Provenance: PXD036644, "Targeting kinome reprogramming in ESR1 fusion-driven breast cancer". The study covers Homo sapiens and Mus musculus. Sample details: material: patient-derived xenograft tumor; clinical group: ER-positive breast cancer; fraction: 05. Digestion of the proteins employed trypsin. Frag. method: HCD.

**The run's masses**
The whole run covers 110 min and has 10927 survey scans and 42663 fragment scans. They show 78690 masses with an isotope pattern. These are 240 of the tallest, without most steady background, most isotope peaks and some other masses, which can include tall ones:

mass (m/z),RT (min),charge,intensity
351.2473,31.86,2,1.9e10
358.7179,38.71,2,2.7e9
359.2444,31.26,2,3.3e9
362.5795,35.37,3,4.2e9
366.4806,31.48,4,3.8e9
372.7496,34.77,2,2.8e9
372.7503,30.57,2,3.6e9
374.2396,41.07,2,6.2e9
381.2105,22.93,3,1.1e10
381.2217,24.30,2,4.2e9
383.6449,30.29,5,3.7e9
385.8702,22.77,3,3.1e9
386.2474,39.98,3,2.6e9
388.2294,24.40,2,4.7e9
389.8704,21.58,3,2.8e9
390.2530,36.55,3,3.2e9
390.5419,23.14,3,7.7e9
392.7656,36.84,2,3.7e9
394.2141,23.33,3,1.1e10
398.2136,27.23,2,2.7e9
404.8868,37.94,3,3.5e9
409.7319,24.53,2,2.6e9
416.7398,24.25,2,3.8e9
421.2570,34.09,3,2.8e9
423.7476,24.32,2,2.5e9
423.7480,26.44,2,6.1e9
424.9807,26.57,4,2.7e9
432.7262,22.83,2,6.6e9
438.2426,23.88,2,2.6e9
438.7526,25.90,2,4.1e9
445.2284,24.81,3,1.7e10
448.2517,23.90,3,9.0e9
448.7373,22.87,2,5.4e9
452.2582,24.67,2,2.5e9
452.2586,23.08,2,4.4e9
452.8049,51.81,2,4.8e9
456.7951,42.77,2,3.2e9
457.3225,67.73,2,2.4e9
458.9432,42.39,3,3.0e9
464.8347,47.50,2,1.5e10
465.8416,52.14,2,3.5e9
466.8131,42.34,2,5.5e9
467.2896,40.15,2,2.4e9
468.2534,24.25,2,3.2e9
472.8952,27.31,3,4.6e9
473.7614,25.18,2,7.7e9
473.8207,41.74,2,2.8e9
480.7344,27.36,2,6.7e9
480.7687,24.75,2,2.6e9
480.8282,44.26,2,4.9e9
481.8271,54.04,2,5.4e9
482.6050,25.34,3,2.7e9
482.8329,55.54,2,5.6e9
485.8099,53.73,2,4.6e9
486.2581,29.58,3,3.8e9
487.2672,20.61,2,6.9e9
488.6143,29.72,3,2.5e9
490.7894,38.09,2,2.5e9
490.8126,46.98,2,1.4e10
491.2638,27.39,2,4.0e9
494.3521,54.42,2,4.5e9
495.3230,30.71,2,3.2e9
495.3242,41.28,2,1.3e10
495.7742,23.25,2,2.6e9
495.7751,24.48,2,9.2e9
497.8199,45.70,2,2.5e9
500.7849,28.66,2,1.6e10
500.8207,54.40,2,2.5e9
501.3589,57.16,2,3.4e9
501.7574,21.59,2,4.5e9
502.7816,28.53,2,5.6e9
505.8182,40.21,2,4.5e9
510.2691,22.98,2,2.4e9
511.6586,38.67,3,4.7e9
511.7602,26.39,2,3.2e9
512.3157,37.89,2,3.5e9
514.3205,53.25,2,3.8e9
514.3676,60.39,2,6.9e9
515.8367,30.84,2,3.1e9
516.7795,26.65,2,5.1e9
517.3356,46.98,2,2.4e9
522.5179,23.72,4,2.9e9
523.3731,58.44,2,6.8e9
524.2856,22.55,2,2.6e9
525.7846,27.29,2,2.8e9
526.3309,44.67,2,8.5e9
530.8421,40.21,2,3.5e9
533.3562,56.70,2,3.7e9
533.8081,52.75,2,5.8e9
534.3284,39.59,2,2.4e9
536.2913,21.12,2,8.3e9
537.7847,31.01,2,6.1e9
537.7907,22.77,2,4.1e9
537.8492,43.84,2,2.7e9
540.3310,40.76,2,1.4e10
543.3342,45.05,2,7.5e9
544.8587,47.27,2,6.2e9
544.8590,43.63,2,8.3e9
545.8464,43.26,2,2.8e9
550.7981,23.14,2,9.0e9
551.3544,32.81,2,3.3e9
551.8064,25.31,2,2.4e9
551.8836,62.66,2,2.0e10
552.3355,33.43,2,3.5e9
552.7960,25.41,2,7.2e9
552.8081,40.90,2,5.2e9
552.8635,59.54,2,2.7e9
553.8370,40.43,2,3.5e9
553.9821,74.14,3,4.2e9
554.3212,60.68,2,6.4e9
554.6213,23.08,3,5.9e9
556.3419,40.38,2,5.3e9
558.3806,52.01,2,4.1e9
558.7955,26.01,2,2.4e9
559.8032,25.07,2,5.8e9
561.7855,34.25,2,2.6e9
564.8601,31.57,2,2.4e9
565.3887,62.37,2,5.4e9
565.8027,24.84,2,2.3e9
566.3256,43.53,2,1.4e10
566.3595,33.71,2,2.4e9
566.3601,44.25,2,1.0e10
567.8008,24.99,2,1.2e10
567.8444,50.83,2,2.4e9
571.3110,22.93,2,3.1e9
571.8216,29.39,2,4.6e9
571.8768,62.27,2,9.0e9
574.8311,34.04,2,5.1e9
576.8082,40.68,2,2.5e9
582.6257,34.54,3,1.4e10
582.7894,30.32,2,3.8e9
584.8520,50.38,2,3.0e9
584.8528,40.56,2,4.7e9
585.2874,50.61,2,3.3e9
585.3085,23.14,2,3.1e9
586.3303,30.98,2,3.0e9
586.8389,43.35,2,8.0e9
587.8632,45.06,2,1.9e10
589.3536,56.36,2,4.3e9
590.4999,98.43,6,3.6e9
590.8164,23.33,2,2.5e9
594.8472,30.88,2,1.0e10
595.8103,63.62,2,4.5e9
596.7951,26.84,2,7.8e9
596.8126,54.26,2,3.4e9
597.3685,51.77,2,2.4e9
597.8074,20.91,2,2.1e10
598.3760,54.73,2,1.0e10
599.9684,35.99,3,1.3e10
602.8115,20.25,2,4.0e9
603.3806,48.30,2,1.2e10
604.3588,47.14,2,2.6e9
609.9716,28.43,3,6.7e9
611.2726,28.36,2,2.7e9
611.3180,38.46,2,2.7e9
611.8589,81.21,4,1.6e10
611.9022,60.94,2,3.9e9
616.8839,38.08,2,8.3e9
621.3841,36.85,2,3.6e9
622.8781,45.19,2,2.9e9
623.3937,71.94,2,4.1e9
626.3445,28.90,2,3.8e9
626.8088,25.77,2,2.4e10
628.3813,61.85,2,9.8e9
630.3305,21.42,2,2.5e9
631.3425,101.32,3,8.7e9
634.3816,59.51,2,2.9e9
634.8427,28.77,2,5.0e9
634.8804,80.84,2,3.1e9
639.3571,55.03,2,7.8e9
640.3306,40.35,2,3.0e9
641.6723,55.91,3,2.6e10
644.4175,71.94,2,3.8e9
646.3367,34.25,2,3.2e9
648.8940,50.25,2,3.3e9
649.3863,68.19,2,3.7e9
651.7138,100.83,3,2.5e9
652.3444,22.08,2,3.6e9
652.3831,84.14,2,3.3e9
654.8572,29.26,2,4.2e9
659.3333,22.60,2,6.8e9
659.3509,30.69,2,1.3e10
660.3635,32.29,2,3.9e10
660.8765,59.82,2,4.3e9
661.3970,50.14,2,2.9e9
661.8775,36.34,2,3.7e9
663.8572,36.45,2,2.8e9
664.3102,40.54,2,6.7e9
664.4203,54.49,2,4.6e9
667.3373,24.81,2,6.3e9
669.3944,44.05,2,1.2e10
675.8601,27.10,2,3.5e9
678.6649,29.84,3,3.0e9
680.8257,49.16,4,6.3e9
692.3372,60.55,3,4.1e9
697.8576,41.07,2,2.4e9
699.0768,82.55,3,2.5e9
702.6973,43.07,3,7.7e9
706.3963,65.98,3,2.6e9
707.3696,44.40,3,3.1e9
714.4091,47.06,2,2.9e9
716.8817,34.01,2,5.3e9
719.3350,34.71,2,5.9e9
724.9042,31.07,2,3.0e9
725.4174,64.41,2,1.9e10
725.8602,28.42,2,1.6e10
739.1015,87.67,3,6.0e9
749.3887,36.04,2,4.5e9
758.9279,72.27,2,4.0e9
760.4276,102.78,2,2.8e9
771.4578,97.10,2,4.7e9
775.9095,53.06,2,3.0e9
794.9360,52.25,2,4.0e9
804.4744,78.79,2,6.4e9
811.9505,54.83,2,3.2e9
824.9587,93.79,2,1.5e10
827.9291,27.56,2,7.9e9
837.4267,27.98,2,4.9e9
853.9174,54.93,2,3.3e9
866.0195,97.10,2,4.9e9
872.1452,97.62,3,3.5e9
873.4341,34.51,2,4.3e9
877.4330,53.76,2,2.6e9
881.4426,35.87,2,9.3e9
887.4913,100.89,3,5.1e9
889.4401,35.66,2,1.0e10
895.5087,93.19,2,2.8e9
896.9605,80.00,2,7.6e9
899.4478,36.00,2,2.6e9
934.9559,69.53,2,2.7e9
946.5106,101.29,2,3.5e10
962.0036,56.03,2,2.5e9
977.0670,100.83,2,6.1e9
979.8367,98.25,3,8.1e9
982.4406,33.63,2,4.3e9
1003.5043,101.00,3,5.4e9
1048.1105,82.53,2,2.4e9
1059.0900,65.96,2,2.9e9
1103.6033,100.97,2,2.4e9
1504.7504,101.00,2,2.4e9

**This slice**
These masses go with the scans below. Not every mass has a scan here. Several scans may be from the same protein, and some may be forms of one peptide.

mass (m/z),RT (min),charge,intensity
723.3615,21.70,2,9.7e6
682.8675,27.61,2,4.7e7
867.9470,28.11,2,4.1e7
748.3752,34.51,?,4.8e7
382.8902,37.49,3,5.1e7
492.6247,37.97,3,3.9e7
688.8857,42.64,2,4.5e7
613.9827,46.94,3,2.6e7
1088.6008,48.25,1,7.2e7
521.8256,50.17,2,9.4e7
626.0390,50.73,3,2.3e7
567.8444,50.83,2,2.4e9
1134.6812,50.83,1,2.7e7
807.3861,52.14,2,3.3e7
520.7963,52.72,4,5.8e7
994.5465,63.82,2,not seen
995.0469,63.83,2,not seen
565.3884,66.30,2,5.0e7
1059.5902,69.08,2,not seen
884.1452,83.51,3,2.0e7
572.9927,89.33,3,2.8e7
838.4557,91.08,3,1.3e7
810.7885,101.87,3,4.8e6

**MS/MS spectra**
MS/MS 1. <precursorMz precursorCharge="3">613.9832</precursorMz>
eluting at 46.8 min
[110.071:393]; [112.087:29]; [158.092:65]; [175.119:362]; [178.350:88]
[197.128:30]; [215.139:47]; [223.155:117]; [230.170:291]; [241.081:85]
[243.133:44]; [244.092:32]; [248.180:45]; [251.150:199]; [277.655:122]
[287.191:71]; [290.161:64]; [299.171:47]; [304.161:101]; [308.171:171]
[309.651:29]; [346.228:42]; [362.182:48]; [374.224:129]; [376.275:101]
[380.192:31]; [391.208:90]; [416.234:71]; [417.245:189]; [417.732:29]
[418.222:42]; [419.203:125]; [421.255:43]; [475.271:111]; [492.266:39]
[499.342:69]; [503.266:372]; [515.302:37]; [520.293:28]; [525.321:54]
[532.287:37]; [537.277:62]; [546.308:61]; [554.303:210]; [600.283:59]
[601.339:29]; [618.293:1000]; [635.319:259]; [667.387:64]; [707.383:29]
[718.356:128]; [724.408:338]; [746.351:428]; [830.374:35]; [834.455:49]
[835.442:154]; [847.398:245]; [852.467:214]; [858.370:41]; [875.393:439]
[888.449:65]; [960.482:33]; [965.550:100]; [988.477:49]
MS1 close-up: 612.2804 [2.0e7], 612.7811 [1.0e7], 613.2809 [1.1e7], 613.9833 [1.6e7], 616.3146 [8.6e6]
Assignments:
mz,ion
110.071,immonium H
112.087,immonium R-NH3
158.092,y1-NH3
175.119,y1
215.139,int EL-CO
223.155,int LH-CO
230.170,cleaved tag
243.133,int EL
244.092,int DQ
251.150,int LH
277.655,y4^2
287.191,b1
299.171,int LQG
304.161,y2
308.171,int GLH
346.228,a2
362.182,int HLE-H2O
374.224,b2
380.192,int HLE
417.245,y3
417.732,y7-H2O^2
418.222,y7-NH3^2
421.255,int GLHL
475.271,a3
503.266,b3
537.277,y4-NH3
554.303,y4
600.283,b4-H2O
618.293,b4
667.387,y5
707.383,y6-NH3
718.356,a5
724.408,y6
746.351,b5
834.455,y7-H2O
835.442,y7-NH3
847.398,a6
852.467,y7
858.370,b6-NH3
875.393,b6
960.482,a7
965.550,y8
988.477,b7
ID: (+229.16)-GSEDQELQGLHLER - near certain, 99%
From: Unconventional myosin-Ig (Myo1g, Q5SUA5, Mus musculus)

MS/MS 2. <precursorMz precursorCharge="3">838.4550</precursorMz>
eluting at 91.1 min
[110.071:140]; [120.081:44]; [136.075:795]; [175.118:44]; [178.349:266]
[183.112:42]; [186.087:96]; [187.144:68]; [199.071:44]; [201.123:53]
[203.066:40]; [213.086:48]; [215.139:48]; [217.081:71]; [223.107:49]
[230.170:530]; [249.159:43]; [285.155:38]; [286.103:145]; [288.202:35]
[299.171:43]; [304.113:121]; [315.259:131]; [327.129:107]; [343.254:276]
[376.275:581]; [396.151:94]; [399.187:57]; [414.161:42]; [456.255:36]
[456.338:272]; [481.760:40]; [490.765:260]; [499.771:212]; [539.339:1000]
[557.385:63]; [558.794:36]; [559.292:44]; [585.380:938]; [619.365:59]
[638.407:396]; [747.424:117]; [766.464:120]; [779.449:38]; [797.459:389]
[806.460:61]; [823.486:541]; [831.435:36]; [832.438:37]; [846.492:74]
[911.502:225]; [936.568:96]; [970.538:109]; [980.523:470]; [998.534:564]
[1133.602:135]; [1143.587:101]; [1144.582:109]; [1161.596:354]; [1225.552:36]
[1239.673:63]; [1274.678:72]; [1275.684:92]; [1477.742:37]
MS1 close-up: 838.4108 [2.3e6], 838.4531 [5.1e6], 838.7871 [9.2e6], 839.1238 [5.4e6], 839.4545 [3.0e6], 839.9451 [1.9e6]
Assignments:
mz,ion
136.075,immonium Y
183.112,int IS-H2O
186.087,int GQ
187.144,int TL-CO
199.071,int DT-H2O
201.123,int IS
203.066,int SD
213.086,int PD
215.139,int TL
217.081,int DT
230.170,cleaved tag
285.155,int GQV
286.103,int SDT-H2O
299.171,int LGQ
304.113,int SDT
315.259,a1
327.129,int PDN
343.254,b1
376.275,y1
414.161,int PDNS
456.338,b2
539.339,y2
557.385,a3
585.380,b3
638.407,y3
766.464,y4
779.449,b5-H2O
797.459,b5
806.460,y5-NH3
823.486,y5
911.502,b6
936.568,y6
970.538,a7
980.523,b7-H2O
998.534,b7
1133.602,a8
1143.587,b8-H2O
1144.582,b8-H2O 13C
1161.596,b8
1239.673,y9
1274.678,b9
1275.684,b9 13C
ID: (+229.16)-IIEPDNSYISDTLGQVYK(+229.16) - near certain, 99%
From: Sterile alpha motif domain-containing protein 9 (SAMD9, Q5K651)

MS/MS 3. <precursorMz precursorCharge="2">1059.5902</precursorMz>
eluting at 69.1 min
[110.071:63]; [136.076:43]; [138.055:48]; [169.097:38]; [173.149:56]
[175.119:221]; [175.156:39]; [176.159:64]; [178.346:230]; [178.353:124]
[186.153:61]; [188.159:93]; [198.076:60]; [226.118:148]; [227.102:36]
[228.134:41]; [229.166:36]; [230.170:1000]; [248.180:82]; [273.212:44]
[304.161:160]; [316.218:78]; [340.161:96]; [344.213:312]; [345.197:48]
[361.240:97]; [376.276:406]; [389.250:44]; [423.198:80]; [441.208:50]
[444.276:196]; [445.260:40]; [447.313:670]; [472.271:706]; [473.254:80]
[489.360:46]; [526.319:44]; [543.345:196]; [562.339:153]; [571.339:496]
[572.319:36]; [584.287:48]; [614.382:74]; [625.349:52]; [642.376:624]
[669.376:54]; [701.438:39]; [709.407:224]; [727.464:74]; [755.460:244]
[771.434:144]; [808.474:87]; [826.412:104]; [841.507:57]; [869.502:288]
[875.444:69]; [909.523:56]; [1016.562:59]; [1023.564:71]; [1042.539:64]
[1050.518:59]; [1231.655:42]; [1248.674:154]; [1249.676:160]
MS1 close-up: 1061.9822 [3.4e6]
Assignments: nothing assigned
ID: not identified

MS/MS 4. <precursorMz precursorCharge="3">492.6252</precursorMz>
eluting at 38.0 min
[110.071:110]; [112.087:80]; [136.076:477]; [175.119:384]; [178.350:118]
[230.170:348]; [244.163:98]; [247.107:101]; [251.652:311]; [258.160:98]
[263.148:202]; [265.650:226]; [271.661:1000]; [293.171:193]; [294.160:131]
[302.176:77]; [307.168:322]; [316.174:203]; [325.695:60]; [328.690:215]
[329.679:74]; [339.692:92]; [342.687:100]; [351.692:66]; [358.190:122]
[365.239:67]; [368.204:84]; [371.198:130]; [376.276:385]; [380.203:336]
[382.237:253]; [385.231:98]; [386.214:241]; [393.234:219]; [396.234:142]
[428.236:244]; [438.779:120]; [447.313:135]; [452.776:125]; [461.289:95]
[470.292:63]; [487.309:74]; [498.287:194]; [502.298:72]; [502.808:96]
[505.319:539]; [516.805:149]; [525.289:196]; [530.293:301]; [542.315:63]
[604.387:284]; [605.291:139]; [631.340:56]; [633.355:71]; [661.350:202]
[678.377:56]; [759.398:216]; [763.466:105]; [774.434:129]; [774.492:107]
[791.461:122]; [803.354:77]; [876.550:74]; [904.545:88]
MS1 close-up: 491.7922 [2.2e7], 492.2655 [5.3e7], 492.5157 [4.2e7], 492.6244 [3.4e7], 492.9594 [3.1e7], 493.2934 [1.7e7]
Assignments:
mz,ion
110.071,immonium H
136.076,immonium Y
230.170,cleaved tag
265.650,b2^2
307.168,b3-H2O^2
316.174,b3^2
342.687,b4-H2O^2
351.692,b4^2
365.239,a1
371.198,b5-H2O^2
376.276,y1
380.203,b5^2
393.234,b1
487.309,y2-H2O
502.298,a2
505.319,y2
530.293,b2
604.387,y3
631.340,b3
759.398,b5
774.492,y5
ID: (+229.16)-YHTAGLVEK(+229.16) - near certain, 99%
From: Unconventional myosin-XIX (MYO19, Q96H55)

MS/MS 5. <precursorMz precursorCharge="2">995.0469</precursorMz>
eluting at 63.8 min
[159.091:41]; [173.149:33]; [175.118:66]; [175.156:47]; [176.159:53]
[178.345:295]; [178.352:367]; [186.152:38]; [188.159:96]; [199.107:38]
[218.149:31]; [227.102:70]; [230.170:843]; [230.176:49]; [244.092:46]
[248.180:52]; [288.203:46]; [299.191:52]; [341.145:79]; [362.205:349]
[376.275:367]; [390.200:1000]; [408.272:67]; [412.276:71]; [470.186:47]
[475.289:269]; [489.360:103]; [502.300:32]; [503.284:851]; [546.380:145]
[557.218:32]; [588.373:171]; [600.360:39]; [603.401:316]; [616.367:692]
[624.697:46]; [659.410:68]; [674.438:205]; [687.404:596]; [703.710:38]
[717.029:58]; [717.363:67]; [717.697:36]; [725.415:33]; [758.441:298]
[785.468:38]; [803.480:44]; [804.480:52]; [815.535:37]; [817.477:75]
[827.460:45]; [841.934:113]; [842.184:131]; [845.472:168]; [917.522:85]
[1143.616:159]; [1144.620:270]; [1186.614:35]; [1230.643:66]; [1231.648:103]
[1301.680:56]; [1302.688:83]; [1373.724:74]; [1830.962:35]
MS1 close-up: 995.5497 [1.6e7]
Assignments:
mz,ion
199.107,int PE-CO
227.102,int PE
230.170,cleaved tag
244.092,int EN
341.145,int PEN
362.205,a1
376.275,y1
390.200,b1
470.186,int PENE
475.289,a2
489.360,y2
503.284,b2
546.380,y3
588.373,a3
603.401,y4
616.367,b3
659.410,a4
674.438,y5
687.404,b4
758.441,b5
785.468,y6-H2O
803.480,y6
804.480,y6 13C
817.477,a6
827.460,b6-H2O
845.472,b6
917.522,y7
1143.616,y9
1144.620,y9 13C
1230.643,y10
1231.648,y10 13C
1301.680,y11
1302.688,y11 13C
ID: (+229.16)-C(+57.02)LLAASPENEAGGLK(+229.16) as its M+1 isotope - near certain, 99%
From: RNA-binding protein 28 (RBM28, Q9NW13)

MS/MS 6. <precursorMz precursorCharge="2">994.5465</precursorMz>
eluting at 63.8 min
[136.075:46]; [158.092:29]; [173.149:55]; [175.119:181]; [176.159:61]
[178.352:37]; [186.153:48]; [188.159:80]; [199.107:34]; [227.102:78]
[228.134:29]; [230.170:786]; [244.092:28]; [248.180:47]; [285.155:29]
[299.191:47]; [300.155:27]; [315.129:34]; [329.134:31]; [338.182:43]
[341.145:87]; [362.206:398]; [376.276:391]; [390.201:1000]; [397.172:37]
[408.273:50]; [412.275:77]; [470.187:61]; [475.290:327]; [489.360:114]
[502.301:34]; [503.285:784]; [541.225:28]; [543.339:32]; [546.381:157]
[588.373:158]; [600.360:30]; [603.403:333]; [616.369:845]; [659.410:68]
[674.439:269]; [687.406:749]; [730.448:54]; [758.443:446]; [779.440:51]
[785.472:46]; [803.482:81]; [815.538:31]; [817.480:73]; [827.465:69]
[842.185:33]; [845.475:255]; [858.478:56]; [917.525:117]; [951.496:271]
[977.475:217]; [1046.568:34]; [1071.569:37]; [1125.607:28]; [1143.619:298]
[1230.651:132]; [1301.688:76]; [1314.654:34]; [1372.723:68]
Assignments:
mz,ion
199.107,int PE-CO
227.102,int PE
228.134,int GGL
230.170,cleaved tag
244.092,int EN
315.129,int NEA
341.145,int PEN
362.206,a1
376.276,y1
390.201,b1
470.187,int PENE
475.290,a2
489.360,y2
503.285,b2
541.225,int PENEA
546.381,y3
588.373,a3
603.403,y4
616.369,b3
659.410,a4
674.439,y5
687.406,b4
730.448,a5
758.443,b5
785.472,y6-H2O
803.482,y6
817.480,a6
827.465,b6-H2O
845.475,b6
917.525,y7
1046.568,y8
1071.569,b8
1125.607,y9-H2O
1143.619,y9
1230.651,y10
1301.688,y11
1314.654,b10
1372.723,y12
ID: (+229.16)-C(+57.02)LLAASPENEAGGLK(+229.16) - near certain, 99%
From: RNA-binding protein 28 (RBM28, Q9NW13)

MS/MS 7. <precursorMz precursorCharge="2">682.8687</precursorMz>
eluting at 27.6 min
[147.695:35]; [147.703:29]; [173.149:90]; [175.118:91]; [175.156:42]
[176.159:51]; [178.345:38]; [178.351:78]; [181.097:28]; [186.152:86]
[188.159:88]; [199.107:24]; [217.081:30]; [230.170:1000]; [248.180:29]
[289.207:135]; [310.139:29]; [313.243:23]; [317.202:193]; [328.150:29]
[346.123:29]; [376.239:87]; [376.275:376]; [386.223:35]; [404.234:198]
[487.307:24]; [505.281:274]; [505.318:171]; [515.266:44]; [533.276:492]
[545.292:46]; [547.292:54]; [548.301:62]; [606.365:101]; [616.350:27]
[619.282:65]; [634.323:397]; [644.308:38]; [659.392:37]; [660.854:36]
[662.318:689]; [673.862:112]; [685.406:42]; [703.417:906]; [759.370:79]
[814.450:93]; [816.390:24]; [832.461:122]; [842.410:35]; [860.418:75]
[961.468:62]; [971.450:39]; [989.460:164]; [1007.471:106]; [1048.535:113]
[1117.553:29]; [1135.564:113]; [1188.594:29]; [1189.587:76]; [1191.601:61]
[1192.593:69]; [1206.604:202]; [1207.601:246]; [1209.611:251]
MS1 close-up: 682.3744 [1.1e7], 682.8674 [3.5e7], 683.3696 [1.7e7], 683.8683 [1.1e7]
Assignments:
mz,ion
181.097,int PT-H2O
199.107,int PT
217.081,int SE
230.170,cleaved tag
289.207,a1
310.139,int EPT-H2O
317.202,b1
328.150,int EPT
346.123,int SEE
376.239,a2
376.275,y1
386.223,b2-H2O
404.234,b2
487.307,y2-H2O
505.281,a3
505.318,y2
515.266,b3-H2O
533.276,b3
606.365,y3
634.323,a4
644.308,b4-H2O
662.318,b4
673.862,p-H2O^2
685.406,y4-H2O
703.417,y4
759.370,b5
814.450,y5-H2O
832.461,y5
842.410,b6-H2O
860.418,b6
961.468,a7
971.450,b7-H2O
989.460,b7
1048.535,y7
ID: (+229.16)-SSEEPTEK(+229.16) - near certain, 99%
From: Cip1-interacting zinc finger protein (CIZ1, Q9ULV3)

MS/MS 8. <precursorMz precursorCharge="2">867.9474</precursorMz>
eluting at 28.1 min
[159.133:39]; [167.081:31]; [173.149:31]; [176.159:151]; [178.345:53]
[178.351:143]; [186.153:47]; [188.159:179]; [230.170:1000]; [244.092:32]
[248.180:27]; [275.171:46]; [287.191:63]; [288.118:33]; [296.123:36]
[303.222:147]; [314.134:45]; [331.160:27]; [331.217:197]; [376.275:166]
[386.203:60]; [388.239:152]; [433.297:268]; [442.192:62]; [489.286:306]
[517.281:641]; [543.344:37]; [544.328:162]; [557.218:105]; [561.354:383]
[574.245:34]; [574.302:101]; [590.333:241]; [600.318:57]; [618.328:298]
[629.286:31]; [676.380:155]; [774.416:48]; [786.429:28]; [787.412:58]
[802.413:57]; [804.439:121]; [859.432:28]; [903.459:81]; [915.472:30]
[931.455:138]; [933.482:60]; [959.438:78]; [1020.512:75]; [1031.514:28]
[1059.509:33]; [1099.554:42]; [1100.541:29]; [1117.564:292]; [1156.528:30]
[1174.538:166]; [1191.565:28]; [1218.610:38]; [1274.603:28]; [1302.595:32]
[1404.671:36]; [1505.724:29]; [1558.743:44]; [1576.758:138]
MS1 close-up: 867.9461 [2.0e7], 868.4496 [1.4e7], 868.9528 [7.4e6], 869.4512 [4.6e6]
Assignments:
mz,ion
230.170,cleaved tag
244.092,int DAG
376.275,y1
433.297,y2
543.344,y4-H2O
544.328,y4-NH3
561.354,y4
676.380,y5
786.429,y6-H2O
787.412,y6-NH3
804.439,y6
859.432,p-NH3^2
915.472,y7-NH3
931.455,b7
1059.509,b8
1156.528,b9-H2O
1174.538,b9
1302.595,b11
ID: (+229.16)-SQDSGVQQDAGGK(+229.16) - toss-up, 40%
From: Little elongation complex subunit 1 (Ice1, E9Q286, Mus musculus), if the peptide is right

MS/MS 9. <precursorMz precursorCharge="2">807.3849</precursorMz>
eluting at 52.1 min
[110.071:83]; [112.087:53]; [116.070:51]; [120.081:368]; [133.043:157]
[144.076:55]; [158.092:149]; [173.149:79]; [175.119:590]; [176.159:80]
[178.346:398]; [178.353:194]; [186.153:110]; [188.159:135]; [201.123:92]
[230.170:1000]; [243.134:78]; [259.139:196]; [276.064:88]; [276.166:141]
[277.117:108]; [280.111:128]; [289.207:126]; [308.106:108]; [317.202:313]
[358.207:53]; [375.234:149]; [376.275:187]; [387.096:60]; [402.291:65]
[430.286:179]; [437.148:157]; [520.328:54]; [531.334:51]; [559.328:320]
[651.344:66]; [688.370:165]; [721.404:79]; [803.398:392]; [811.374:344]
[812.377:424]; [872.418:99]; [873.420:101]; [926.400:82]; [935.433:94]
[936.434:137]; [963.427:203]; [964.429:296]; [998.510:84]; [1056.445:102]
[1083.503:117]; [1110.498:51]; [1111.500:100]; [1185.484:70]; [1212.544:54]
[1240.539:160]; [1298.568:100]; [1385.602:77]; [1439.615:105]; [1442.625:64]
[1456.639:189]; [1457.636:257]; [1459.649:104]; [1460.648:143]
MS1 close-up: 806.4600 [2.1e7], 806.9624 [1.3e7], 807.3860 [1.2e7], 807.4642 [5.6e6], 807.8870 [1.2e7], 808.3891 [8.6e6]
Assignments:
mz,ion
112.087,immonium R-NH3
120.081,immonium F
133.043,immonium C(cam)
158.092,y1-NH3
175.119,y1
230.170,cleaved tag
259.139,y2-NH3
276.166,y2
289.207,a1
317.202,b1
358.207,y3-NH3
375.234,y3
402.291,a2
430.286,b2
437.148,int C(+57.02)FE
531.334,a3
559.328,b3
651.344,y5
688.370,b4
803.398,b5
811.374,y6
926.400,y7
935.433,a6
963.427,b6
1110.498,b7
ID: (+229.16)-SLEEDC(+57.02)FEVTR - near certain, 99%
From: Unconventional myosin-XIX (MYO19, Q96H55)

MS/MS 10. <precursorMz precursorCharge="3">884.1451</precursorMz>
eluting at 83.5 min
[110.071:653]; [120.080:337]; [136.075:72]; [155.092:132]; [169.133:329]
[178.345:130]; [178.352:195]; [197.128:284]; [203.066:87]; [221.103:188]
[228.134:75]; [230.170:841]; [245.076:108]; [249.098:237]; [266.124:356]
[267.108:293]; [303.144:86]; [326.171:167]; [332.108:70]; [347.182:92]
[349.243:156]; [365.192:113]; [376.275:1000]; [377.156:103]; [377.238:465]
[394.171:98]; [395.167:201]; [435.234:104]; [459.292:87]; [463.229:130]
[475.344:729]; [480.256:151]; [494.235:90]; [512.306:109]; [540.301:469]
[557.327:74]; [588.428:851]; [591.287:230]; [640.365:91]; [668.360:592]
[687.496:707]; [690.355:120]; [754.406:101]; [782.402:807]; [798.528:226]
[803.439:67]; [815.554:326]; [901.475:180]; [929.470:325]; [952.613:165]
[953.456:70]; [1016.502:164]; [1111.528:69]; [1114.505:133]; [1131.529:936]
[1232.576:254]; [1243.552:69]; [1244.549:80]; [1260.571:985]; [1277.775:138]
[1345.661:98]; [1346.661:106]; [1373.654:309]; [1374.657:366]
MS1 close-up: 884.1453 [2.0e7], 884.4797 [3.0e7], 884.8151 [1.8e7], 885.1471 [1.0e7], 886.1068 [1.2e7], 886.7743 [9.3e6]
Assignments:
mz,ion
110.071,immonium H
120.080,immonium F
136.075,immonium Y
169.133,int PV-CO
197.128,int PV
203.066,int SD
228.134,int QV
230.170,cleaved tag
245.076,int DE
249.098,int EH-H2O
266.124,int HQ
267.108,int EH
326.171,int PVE
332.108,int SDE
349.243,a1
365.192,int HQV
376.275,y1
377.156,int EHQ-H2O
377.238,b1
395.167,int EHQ
463.229,int PVEH
475.344,y2
494.235,int VEHQ
512.306,a2
540.301,b2
588.428,y3
591.287,int PVEHQ
640.365,a3
668.360,b3
687.496,y4
690.355,int PVEHQV
754.406,a4
782.402,b4
798.528,y5-NH3
815.554,y5
901.475,a5
929.470,b5
952.613,y6
1016.502,b6
1114.505,b7-NH3
1131.529,b7
1232.576,a8
1243.552,b8-NH3
1244.549,b8-NH3 13C
1260.571,b8
1277.775,y9
1345.661,a9
1346.661,a9 13C
1373.654,b9
1374.657,b9 13C
ID: (+229.16)-FYQNFSDEIPVEHQVLVK(+229.16) - near certain, 99%
From: Secretory carrier-associated membrane protein 4 (SCAMP4, Q969E2)

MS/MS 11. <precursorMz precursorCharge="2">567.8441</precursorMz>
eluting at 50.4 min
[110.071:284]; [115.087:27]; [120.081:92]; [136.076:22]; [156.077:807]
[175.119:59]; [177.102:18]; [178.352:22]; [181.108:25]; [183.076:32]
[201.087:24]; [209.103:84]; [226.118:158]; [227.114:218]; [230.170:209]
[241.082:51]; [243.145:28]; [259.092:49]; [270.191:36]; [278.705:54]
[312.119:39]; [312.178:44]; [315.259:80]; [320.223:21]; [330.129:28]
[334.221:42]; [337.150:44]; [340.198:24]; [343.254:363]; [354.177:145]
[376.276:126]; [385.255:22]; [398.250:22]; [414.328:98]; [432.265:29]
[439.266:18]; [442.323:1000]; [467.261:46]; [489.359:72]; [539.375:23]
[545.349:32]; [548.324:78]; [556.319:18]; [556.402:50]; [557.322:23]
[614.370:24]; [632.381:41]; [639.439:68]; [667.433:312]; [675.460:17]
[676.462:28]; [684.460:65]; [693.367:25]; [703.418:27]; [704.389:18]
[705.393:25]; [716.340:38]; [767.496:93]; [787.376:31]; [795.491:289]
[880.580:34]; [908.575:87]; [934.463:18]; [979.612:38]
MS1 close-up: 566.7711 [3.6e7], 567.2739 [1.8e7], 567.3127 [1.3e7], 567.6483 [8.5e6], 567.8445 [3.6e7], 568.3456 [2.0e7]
Assignments:
mz,ion
110.071,immonium H
156.077,y1
209.103,y2-H2O
226.118,y4-NH3^2
227.114,y2
230.170,cleaved tag
315.259,a1
340.198,y3
343.254,b1
354.177,int PQQ
414.328,a2
442.323,b2
467.261,int PQQL
539.375,b3
639.439,a4
667.433,b4
693.367,y6
767.496,a5
795.491,b5
880.580,a6
908.575,b6
979.612,b7
ID: (+229.16)-LVPQQLAH - near certain, 99%
From: Cytochrome c oxidase subunit 5B, mitochondrial (COX5B, P10606)

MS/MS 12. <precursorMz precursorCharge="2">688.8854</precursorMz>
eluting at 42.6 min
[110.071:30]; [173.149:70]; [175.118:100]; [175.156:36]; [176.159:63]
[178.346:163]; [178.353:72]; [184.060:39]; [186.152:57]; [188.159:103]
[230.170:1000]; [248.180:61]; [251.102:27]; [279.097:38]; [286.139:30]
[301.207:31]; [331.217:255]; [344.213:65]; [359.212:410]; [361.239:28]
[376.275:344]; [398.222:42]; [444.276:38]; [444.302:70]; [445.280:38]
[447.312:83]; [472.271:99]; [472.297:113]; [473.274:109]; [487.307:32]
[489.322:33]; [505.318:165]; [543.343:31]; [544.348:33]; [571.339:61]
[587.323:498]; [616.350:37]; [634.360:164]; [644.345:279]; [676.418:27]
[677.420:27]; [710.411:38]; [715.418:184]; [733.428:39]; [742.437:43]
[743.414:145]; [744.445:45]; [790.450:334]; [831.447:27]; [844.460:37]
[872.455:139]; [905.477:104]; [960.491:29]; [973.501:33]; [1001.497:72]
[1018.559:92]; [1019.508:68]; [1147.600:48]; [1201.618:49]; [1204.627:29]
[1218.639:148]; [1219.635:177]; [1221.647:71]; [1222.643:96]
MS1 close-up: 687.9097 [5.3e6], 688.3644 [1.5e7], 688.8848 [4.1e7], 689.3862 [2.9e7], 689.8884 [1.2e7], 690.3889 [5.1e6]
Assignments:
mz,ion
230.170,cleaved tag
286.139,int LDG
331.217,a1
359.212,b1
376.275,y1
444.302,a2
472.297,b2
487.307,y2-H2O
505.318,y2
587.323,b3
616.350,y3-H2O
634.360,y3
644.345,b4
715.418,y4-H2O
733.428,y4
743.414,b5
790.450,y5
844.460,a6
872.455,b6
905.477,y6
973.501,a7
1001.497,b7
1018.559,y7
ID: (+229.16)-ELDGVEEK(+229.16) - near certain, 99%
From: Unconventional myosin-XIX (MYO19, Q96H55)

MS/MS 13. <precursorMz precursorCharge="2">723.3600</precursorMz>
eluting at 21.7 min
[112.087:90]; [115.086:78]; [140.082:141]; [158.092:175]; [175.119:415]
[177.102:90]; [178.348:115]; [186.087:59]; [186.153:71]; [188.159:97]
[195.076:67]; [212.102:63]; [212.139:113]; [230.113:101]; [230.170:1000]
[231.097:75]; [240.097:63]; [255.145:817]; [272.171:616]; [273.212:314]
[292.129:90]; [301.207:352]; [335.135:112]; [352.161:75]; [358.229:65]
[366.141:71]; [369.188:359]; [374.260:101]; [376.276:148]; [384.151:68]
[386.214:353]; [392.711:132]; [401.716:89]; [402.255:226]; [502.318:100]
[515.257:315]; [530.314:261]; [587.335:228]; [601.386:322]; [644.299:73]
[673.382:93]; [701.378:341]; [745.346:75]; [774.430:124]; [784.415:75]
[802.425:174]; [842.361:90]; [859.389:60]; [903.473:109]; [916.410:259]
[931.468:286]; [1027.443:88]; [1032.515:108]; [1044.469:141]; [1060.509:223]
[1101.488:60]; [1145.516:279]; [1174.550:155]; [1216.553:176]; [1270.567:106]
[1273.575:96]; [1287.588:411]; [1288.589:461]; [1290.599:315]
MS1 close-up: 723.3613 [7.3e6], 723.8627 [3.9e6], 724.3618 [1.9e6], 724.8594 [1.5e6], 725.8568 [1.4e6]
Assignments:
mz,ion
112.087,immonium R-NH3
158.092,y1-NH3
175.119,y1
186.087,int QG
212.102,int NP
230.113,int TQ
230.170,cleaved tag
231.097,int TE
255.145,y2-NH3
272.171,y2
273.212,a1
301.207,b1
369.188,y3-NH3
374.260,a2
386.214,y3
402.255,b2
502.318,a3
515.257,y4
530.314,b3
587.335,b4
644.299,y5
673.382,a5
701.378,b5
745.346,y6
774.430,a6
784.415,b6-H2O
802.425,b6
842.361,y7-NH3
859.389,y7
903.473,a7
916.410,y8
931.468,b7
1027.443,y9-NH3
1032.515,a8
1044.469,y9
1060.509,b8
1145.516,y10
1174.550,b9
ID: (+229.16)-ATQGNTEENPR - near certain, 99%
From: Death-inducer obliterator 1 (Dido1, Q8C9B9, Mus musculus)

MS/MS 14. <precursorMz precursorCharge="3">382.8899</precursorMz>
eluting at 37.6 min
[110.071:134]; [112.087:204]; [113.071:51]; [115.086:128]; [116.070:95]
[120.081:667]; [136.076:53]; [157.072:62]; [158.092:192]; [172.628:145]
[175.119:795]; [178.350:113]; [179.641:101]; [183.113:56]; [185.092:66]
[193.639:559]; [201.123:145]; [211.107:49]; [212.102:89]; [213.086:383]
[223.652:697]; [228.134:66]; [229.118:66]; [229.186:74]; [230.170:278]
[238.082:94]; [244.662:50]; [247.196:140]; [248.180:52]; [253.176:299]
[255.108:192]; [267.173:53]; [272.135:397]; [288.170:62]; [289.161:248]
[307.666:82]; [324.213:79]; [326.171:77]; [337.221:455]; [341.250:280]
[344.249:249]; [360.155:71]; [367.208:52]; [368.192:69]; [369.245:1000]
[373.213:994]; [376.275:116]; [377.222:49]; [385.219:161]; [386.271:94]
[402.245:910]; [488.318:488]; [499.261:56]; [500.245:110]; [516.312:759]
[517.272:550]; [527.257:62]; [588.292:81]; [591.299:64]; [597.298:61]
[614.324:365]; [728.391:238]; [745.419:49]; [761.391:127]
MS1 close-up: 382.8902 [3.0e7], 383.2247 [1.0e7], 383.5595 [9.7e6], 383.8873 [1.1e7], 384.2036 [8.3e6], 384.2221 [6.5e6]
Assignments:
mz,ion
112.087,immonium R-NH3
120.081,immonium F
158.092,y1-NH3
175.119,y1
185.092,int PD-CO
193.639,b1^2
201.123,int DL-CO
213.086,int PD
228.134,int LN
229.118,int DL
230.170,cleaved tag
267.173,b2^2
272.135,y2-NH3
289.161,y2
307.666,y5^2
326.171,int PDL
360.155,int FPD
373.213,b4^2
385.219,y3-NH3
386.271,b1
402.245,y3
499.261,y4-H2O
500.245,y4-NH3
516.312,b2-NH3
517.272,y4
597.298,y5-NH3
614.324,y5
728.391,b4-NH3
745.419,b4
761.391,y6
ID: (+229.16)-RFPDLNR - near certain, 99%
From: DNA mismatch repair protein Msh2 (MSH2, P43246) (or a close relative)

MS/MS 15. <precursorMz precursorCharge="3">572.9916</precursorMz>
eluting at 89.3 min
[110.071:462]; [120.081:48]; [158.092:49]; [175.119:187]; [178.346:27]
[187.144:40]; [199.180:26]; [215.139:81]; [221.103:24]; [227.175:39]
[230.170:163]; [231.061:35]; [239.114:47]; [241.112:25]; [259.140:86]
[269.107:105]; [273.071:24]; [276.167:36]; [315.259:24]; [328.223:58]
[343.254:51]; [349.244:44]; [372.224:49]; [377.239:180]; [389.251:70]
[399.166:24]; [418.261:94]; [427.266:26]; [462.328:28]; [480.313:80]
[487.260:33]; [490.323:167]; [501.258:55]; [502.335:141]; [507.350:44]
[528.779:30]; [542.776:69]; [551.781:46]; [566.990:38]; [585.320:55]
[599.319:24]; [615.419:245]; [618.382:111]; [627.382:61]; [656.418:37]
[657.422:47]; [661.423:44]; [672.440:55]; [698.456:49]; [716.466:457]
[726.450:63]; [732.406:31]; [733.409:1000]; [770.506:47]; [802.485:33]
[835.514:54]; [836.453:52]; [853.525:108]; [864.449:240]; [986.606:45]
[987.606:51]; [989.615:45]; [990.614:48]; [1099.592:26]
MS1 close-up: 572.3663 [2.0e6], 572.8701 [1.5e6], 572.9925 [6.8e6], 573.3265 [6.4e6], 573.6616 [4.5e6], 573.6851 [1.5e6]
Assignments:
mz,ion
110.071,immonium H
120.081,immonium F
158.092,y1-NH3
175.119,y1
187.144,int TL-CO
199.180,int LL-CO
215.139,int TL
221.103,int HT-H2O
227.175,int LL
230.170,cleaved tag
239.114,int HT
241.112,int MH-CO
259.140,y2-NH3
269.107,int MH
276.167,y2
328.223,int TLL
349.244,a1
372.224,y3-NH3
377.239,b1
389.251,y3
418.261,y7-H2O^2
427.266,y7^2
462.328,a2
490.323,b2
501.258,b6^2
502.335,y4
542.776,b7-H2O^2
551.781,b7^2
566.990,p-H2O^3
599.319,b8-H2O^2
615.419,y5
618.382,b3
698.456,y6-H2O
716.466,y6
733.409,b4
835.514,y7-H2O
836.453,a5
853.525,y7
864.449,b5
1099.592,y9
ID: (+229.16)-FLQDMHTLLLTR - near certain, 99%
From: Sterile alpha motif domain-containing protein 9 (SAMD9, Q5K651)

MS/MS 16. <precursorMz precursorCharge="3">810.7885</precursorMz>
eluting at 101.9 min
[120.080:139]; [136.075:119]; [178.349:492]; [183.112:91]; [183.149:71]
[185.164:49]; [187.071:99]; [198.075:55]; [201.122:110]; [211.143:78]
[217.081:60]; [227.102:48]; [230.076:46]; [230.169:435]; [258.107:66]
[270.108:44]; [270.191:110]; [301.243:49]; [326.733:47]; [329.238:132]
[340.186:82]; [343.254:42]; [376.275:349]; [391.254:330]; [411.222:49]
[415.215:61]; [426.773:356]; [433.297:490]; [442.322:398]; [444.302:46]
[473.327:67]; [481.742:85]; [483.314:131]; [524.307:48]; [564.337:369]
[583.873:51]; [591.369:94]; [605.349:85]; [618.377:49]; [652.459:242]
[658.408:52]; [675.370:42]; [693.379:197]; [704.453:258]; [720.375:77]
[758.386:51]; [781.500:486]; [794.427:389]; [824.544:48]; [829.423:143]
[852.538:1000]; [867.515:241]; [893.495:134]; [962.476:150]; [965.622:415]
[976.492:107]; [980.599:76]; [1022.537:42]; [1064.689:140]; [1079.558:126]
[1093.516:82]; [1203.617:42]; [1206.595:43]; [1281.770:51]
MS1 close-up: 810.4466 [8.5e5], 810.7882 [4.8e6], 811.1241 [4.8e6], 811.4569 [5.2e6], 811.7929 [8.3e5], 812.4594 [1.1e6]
Assignments:
mz,ion
183.112,int VT-H2O
183.149,int LP-CO
187.071,int DA
201.122,int VT
211.143,int LP
217.081,int TD
230.169,cleaved tag
258.107,int AGE
301.243,a1
329.238,b1
340.186,int PLE
376.275,y1
411.222,int PLEA
433.297,y2
442.322,b2
524.307,int PLEAL
564.337,y3
652.459,b4
675.370,y4-H2O
693.379,y4
781.500,b5
794.427,y5
824.544,a6
852.538,b6
893.495,y6
965.622,b7
1022.537,y7
1064.689,b8
1079.558,y8
ID: (+229.16)-VLPLEALVTDAGEVTEMGK(+229.16) - near certain, 99%
From: Stalled ribosome sensor GCN1 (Gcn1, E9PVA8, Mus musculus)

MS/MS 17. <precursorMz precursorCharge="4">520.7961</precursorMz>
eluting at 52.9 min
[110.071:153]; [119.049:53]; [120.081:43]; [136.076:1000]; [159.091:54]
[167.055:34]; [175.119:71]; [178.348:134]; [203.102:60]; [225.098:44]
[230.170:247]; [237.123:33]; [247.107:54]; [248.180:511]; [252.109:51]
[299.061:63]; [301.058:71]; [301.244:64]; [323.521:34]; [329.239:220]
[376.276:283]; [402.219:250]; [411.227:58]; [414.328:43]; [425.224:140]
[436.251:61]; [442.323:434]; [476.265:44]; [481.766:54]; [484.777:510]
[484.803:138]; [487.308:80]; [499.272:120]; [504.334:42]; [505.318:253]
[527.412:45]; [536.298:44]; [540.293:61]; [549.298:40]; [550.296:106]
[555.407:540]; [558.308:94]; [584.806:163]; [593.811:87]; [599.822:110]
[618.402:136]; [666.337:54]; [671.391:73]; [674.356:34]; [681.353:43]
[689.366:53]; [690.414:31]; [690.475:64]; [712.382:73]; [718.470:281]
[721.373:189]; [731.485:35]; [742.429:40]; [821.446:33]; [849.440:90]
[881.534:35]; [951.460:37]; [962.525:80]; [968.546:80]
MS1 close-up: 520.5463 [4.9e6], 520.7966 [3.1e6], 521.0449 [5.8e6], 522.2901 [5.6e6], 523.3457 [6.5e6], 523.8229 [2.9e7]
Assignments:
mz,ion
110.071,immonium H
136.076,immonium Y
230.170,cleaved tag
252.109,int GGH
376.276,y1
402.219,b2
425.224,b7^2
481.766,b8^2
487.308,y2-H2O
499.272,b3
505.318,y2
550.296,b9^2
584.806,b10-H2O^2
593.811,b10^2
618.402,y3
666.337,b11-H2O^2
712.382,b6
731.485,y4
821.446,a7
849.440,b7
962.525,b8
ID: (+229.16)-GDPVGGHIHSYLLEK(+229.16) - near certain, 99%
From: Unconventional myosin-Ig (Myo1g, Q5SUA5, Mus musculus)

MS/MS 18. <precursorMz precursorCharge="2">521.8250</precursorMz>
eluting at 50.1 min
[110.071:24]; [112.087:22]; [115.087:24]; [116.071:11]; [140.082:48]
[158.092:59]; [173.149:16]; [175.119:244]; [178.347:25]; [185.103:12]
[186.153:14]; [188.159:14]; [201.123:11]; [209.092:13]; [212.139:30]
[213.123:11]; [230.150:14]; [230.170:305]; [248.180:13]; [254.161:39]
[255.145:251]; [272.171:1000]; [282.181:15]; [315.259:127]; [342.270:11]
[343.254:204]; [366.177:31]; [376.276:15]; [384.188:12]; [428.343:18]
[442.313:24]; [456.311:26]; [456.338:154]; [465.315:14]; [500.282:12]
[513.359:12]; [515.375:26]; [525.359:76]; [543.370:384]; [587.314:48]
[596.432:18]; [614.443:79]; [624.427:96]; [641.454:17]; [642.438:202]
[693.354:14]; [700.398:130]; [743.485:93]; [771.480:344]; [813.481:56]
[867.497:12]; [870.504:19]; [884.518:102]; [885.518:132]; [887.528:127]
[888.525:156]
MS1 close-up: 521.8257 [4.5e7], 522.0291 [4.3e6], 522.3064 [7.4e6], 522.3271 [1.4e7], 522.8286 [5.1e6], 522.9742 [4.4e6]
Assignments:
mz,ion
112.087,immonium R-NH3
158.092,y1-NH3
175.119,y1
201.123,int IS
230.170,cleaved tag
254.161,y2-H2O
255.145,y2-NH3
272.171,y2
315.259,a1
343.254,b1
384.188,y3-NH3
428.343,a2
456.338,b2
500.282,y4
515.375,a3
525.359,b3-H2O
543.370,b3
587.314,y5
614.443,a4
624.427,b4-H2O
642.438,b4
700.398,y6
743.485,a5
771.480,b5
ID: (+229.16)-LISVEPR - toss-up, 60%; (+229.16)-ILSVEPR - toss-up, 40%
I/L variants: identical fragment masses.
From: Unconventional myosin-Ig (Myo1g, Q5SUA5, Mus musculus) (or a close relative)

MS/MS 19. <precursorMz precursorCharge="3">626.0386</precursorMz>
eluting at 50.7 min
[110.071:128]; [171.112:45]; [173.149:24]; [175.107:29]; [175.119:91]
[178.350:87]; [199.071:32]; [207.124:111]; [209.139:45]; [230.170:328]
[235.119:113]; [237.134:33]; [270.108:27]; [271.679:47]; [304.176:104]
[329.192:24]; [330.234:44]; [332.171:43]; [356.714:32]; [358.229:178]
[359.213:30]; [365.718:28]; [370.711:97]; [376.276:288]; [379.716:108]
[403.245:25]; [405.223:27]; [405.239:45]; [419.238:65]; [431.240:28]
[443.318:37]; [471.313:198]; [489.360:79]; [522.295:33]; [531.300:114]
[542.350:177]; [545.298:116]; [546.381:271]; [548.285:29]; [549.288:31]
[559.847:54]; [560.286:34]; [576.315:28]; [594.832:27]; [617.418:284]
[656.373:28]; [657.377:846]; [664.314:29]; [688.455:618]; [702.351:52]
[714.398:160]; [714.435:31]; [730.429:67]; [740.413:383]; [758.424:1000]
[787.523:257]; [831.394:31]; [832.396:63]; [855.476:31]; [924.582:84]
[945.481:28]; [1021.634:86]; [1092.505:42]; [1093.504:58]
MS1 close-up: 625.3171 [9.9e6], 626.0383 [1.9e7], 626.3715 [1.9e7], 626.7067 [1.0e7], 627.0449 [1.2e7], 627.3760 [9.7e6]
Assignments:
mz,ion
110.071,immonium H
171.112,int VA
207.124,int PH-CO
209.139,int HV-CO
230.170,cleaved tag
235.119,int PH
237.134,int HV
330.234,a1
332.171,int PPH
358.229,b1
376.276,y1
405.223,int PHVA
431.240,int PPHV
443.318,a2
471.313,b2
489.360,y2
542.350,b3
545.298,b8^2
546.381,y3
559.847,y9^2
594.832,b9^2
617.418,y4
657.377,b4
688.455,y5
730.429,a5
740.413,b5-H2O
758.424,b5
787.523,y6
855.476,b6
924.582,y7
1021.634,y8
ID: (+229.16)-QIADTPPHVAAGLK(+229.16) - near certain, 99%
From: Splicing factor 45 (Rbm17, Q8JZX4, Mus musculus)

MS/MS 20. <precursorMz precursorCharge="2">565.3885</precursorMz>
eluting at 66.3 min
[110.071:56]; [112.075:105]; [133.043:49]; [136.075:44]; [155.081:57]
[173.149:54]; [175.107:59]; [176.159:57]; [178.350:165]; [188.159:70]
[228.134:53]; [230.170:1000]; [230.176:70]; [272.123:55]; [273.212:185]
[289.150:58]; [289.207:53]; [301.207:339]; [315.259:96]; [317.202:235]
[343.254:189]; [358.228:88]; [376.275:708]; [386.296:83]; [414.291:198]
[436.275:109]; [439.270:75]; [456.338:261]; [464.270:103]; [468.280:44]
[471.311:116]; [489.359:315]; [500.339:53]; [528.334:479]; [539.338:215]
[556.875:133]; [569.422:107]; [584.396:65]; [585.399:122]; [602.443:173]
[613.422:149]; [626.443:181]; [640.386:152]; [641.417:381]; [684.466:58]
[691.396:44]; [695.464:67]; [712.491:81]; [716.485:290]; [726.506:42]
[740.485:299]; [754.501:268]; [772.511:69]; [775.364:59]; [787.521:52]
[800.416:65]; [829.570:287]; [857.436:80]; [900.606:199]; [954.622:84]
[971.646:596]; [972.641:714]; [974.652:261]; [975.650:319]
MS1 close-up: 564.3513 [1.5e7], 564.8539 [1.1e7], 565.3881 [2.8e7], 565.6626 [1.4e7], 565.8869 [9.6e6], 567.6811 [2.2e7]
Assignments:
mz,ion
228.134,int LGG
230.170,cleaved tag
273.212,a1
301.207,b1
376.275,y1
386.296,a2
414.291,b2
471.311,b3
489.359,y2
500.339,a4
528.334,b4
556.875,p-NH3^2
602.443,y3
613.422,a5
641.417,b5
716.485,y5
726.506,a6
754.501,b6
829.570,y6
ID: (+229.16)-ALGGLLK(+229.16) - long shot, 30%; (+229.16)-ALGGILK(+229.16) - long shot, 30%; (+229.16)-AIGGIIK(+229.16) - long shot, 30%
I/L variants: identical fragment masses.
From: Myoglobin (MB, P02144) (or a close relative)

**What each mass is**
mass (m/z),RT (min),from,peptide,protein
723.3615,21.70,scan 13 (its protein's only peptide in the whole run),(+229.16)-ATQGNTEENPR,Dido1 (rests on one peptide)
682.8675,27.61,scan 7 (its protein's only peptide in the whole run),(+229.16)-SSEEPTEK(+229.16),CIZ1 (rests on one peptide)
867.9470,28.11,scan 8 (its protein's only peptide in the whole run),(+229.16)-SQDSGVQQDAGGK(+229.16) (only a guess),"Ice1, if the peptide is right (rests on one peptide)"
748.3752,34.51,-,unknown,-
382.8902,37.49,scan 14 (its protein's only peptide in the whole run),(+229.16)-RFPDLNR,MSH2 (or a close relative) (rests on one peptide)
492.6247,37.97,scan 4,(+229.16)-YHTAGLVEK(+229.16),MYO19
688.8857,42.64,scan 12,(+229.16)-ELDGVEEK(+229.16),MYO19
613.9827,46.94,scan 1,(+229.16)-GSEDQELQGLHLER,Myo1g
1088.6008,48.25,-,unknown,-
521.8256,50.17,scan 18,(+229.16)-LISVEPR (I or L uncertain),Myo1g (or a close relative)
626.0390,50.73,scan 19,(+229.16)-QIADTPPHVAAGLK(+229.16),Rbm17
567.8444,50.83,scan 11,(+229.16)-LVPQQLAH,COX5B
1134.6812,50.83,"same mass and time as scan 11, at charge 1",(+229.16)-LVPQQLAH,COX5B
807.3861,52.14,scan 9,(+229.16)-SLEEDC(+57.02)FEVTR,MYO19
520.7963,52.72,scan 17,(+229.16)-GDPVGGHIHSYLLEK(+229.16),Myo1g
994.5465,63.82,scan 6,(+229.16)-C(+57.02)LLAASPENEAGGLK(+229.16),RBM28
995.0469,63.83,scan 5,(+229.16)-C(+57.02)LLAASPENEAGGLK(+229.16) as its M+1 isotope,RBM28
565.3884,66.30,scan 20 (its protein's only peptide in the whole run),(+229.16)-ALGGLLK(+229.16) (I or L uncertain),MB (or a close relative) (rests on one peptide)
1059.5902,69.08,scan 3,unknown,-
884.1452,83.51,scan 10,(+229.16)-FYQNFSDEIPVEHQVLVK(+229.16),SCAMP4
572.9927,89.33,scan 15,(+229.16)-FLQDMHTLLLTR,SAMD9
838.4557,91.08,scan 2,(+229.16)-IIEPDNSYISDTLGQVYK(+229.16),SAMD9
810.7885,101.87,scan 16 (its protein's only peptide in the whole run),(+229.16)-VLPLEALVTDAGEVTEMGK(+229.16),Gcn1 (rests on one peptide)

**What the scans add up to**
- Scans 1, 17 and 18: 3 peptides of Unconventional myosin-Ig (Myo1g, Q5SUA5, Mus musculus). These scans cover residues 180-194, 216-229 and 996-1002 of its 1024 residues. 1 of the peptides could also come from a close relative.
- Scans 2 and 15: 2 peptides of Sterile alpha motif domain-containing protein 9 (SAMD9, Q5K651). These scans cover residues 1027-1038 and 1111-1128 of its 1589 residues.
- Scans 4, 9 and 12: 3 peptides of Unconventional myosin-XIX (MYO19, Q96H55). These scans cover residues 270-280, 538-546 and 831-838 of its 970 residues.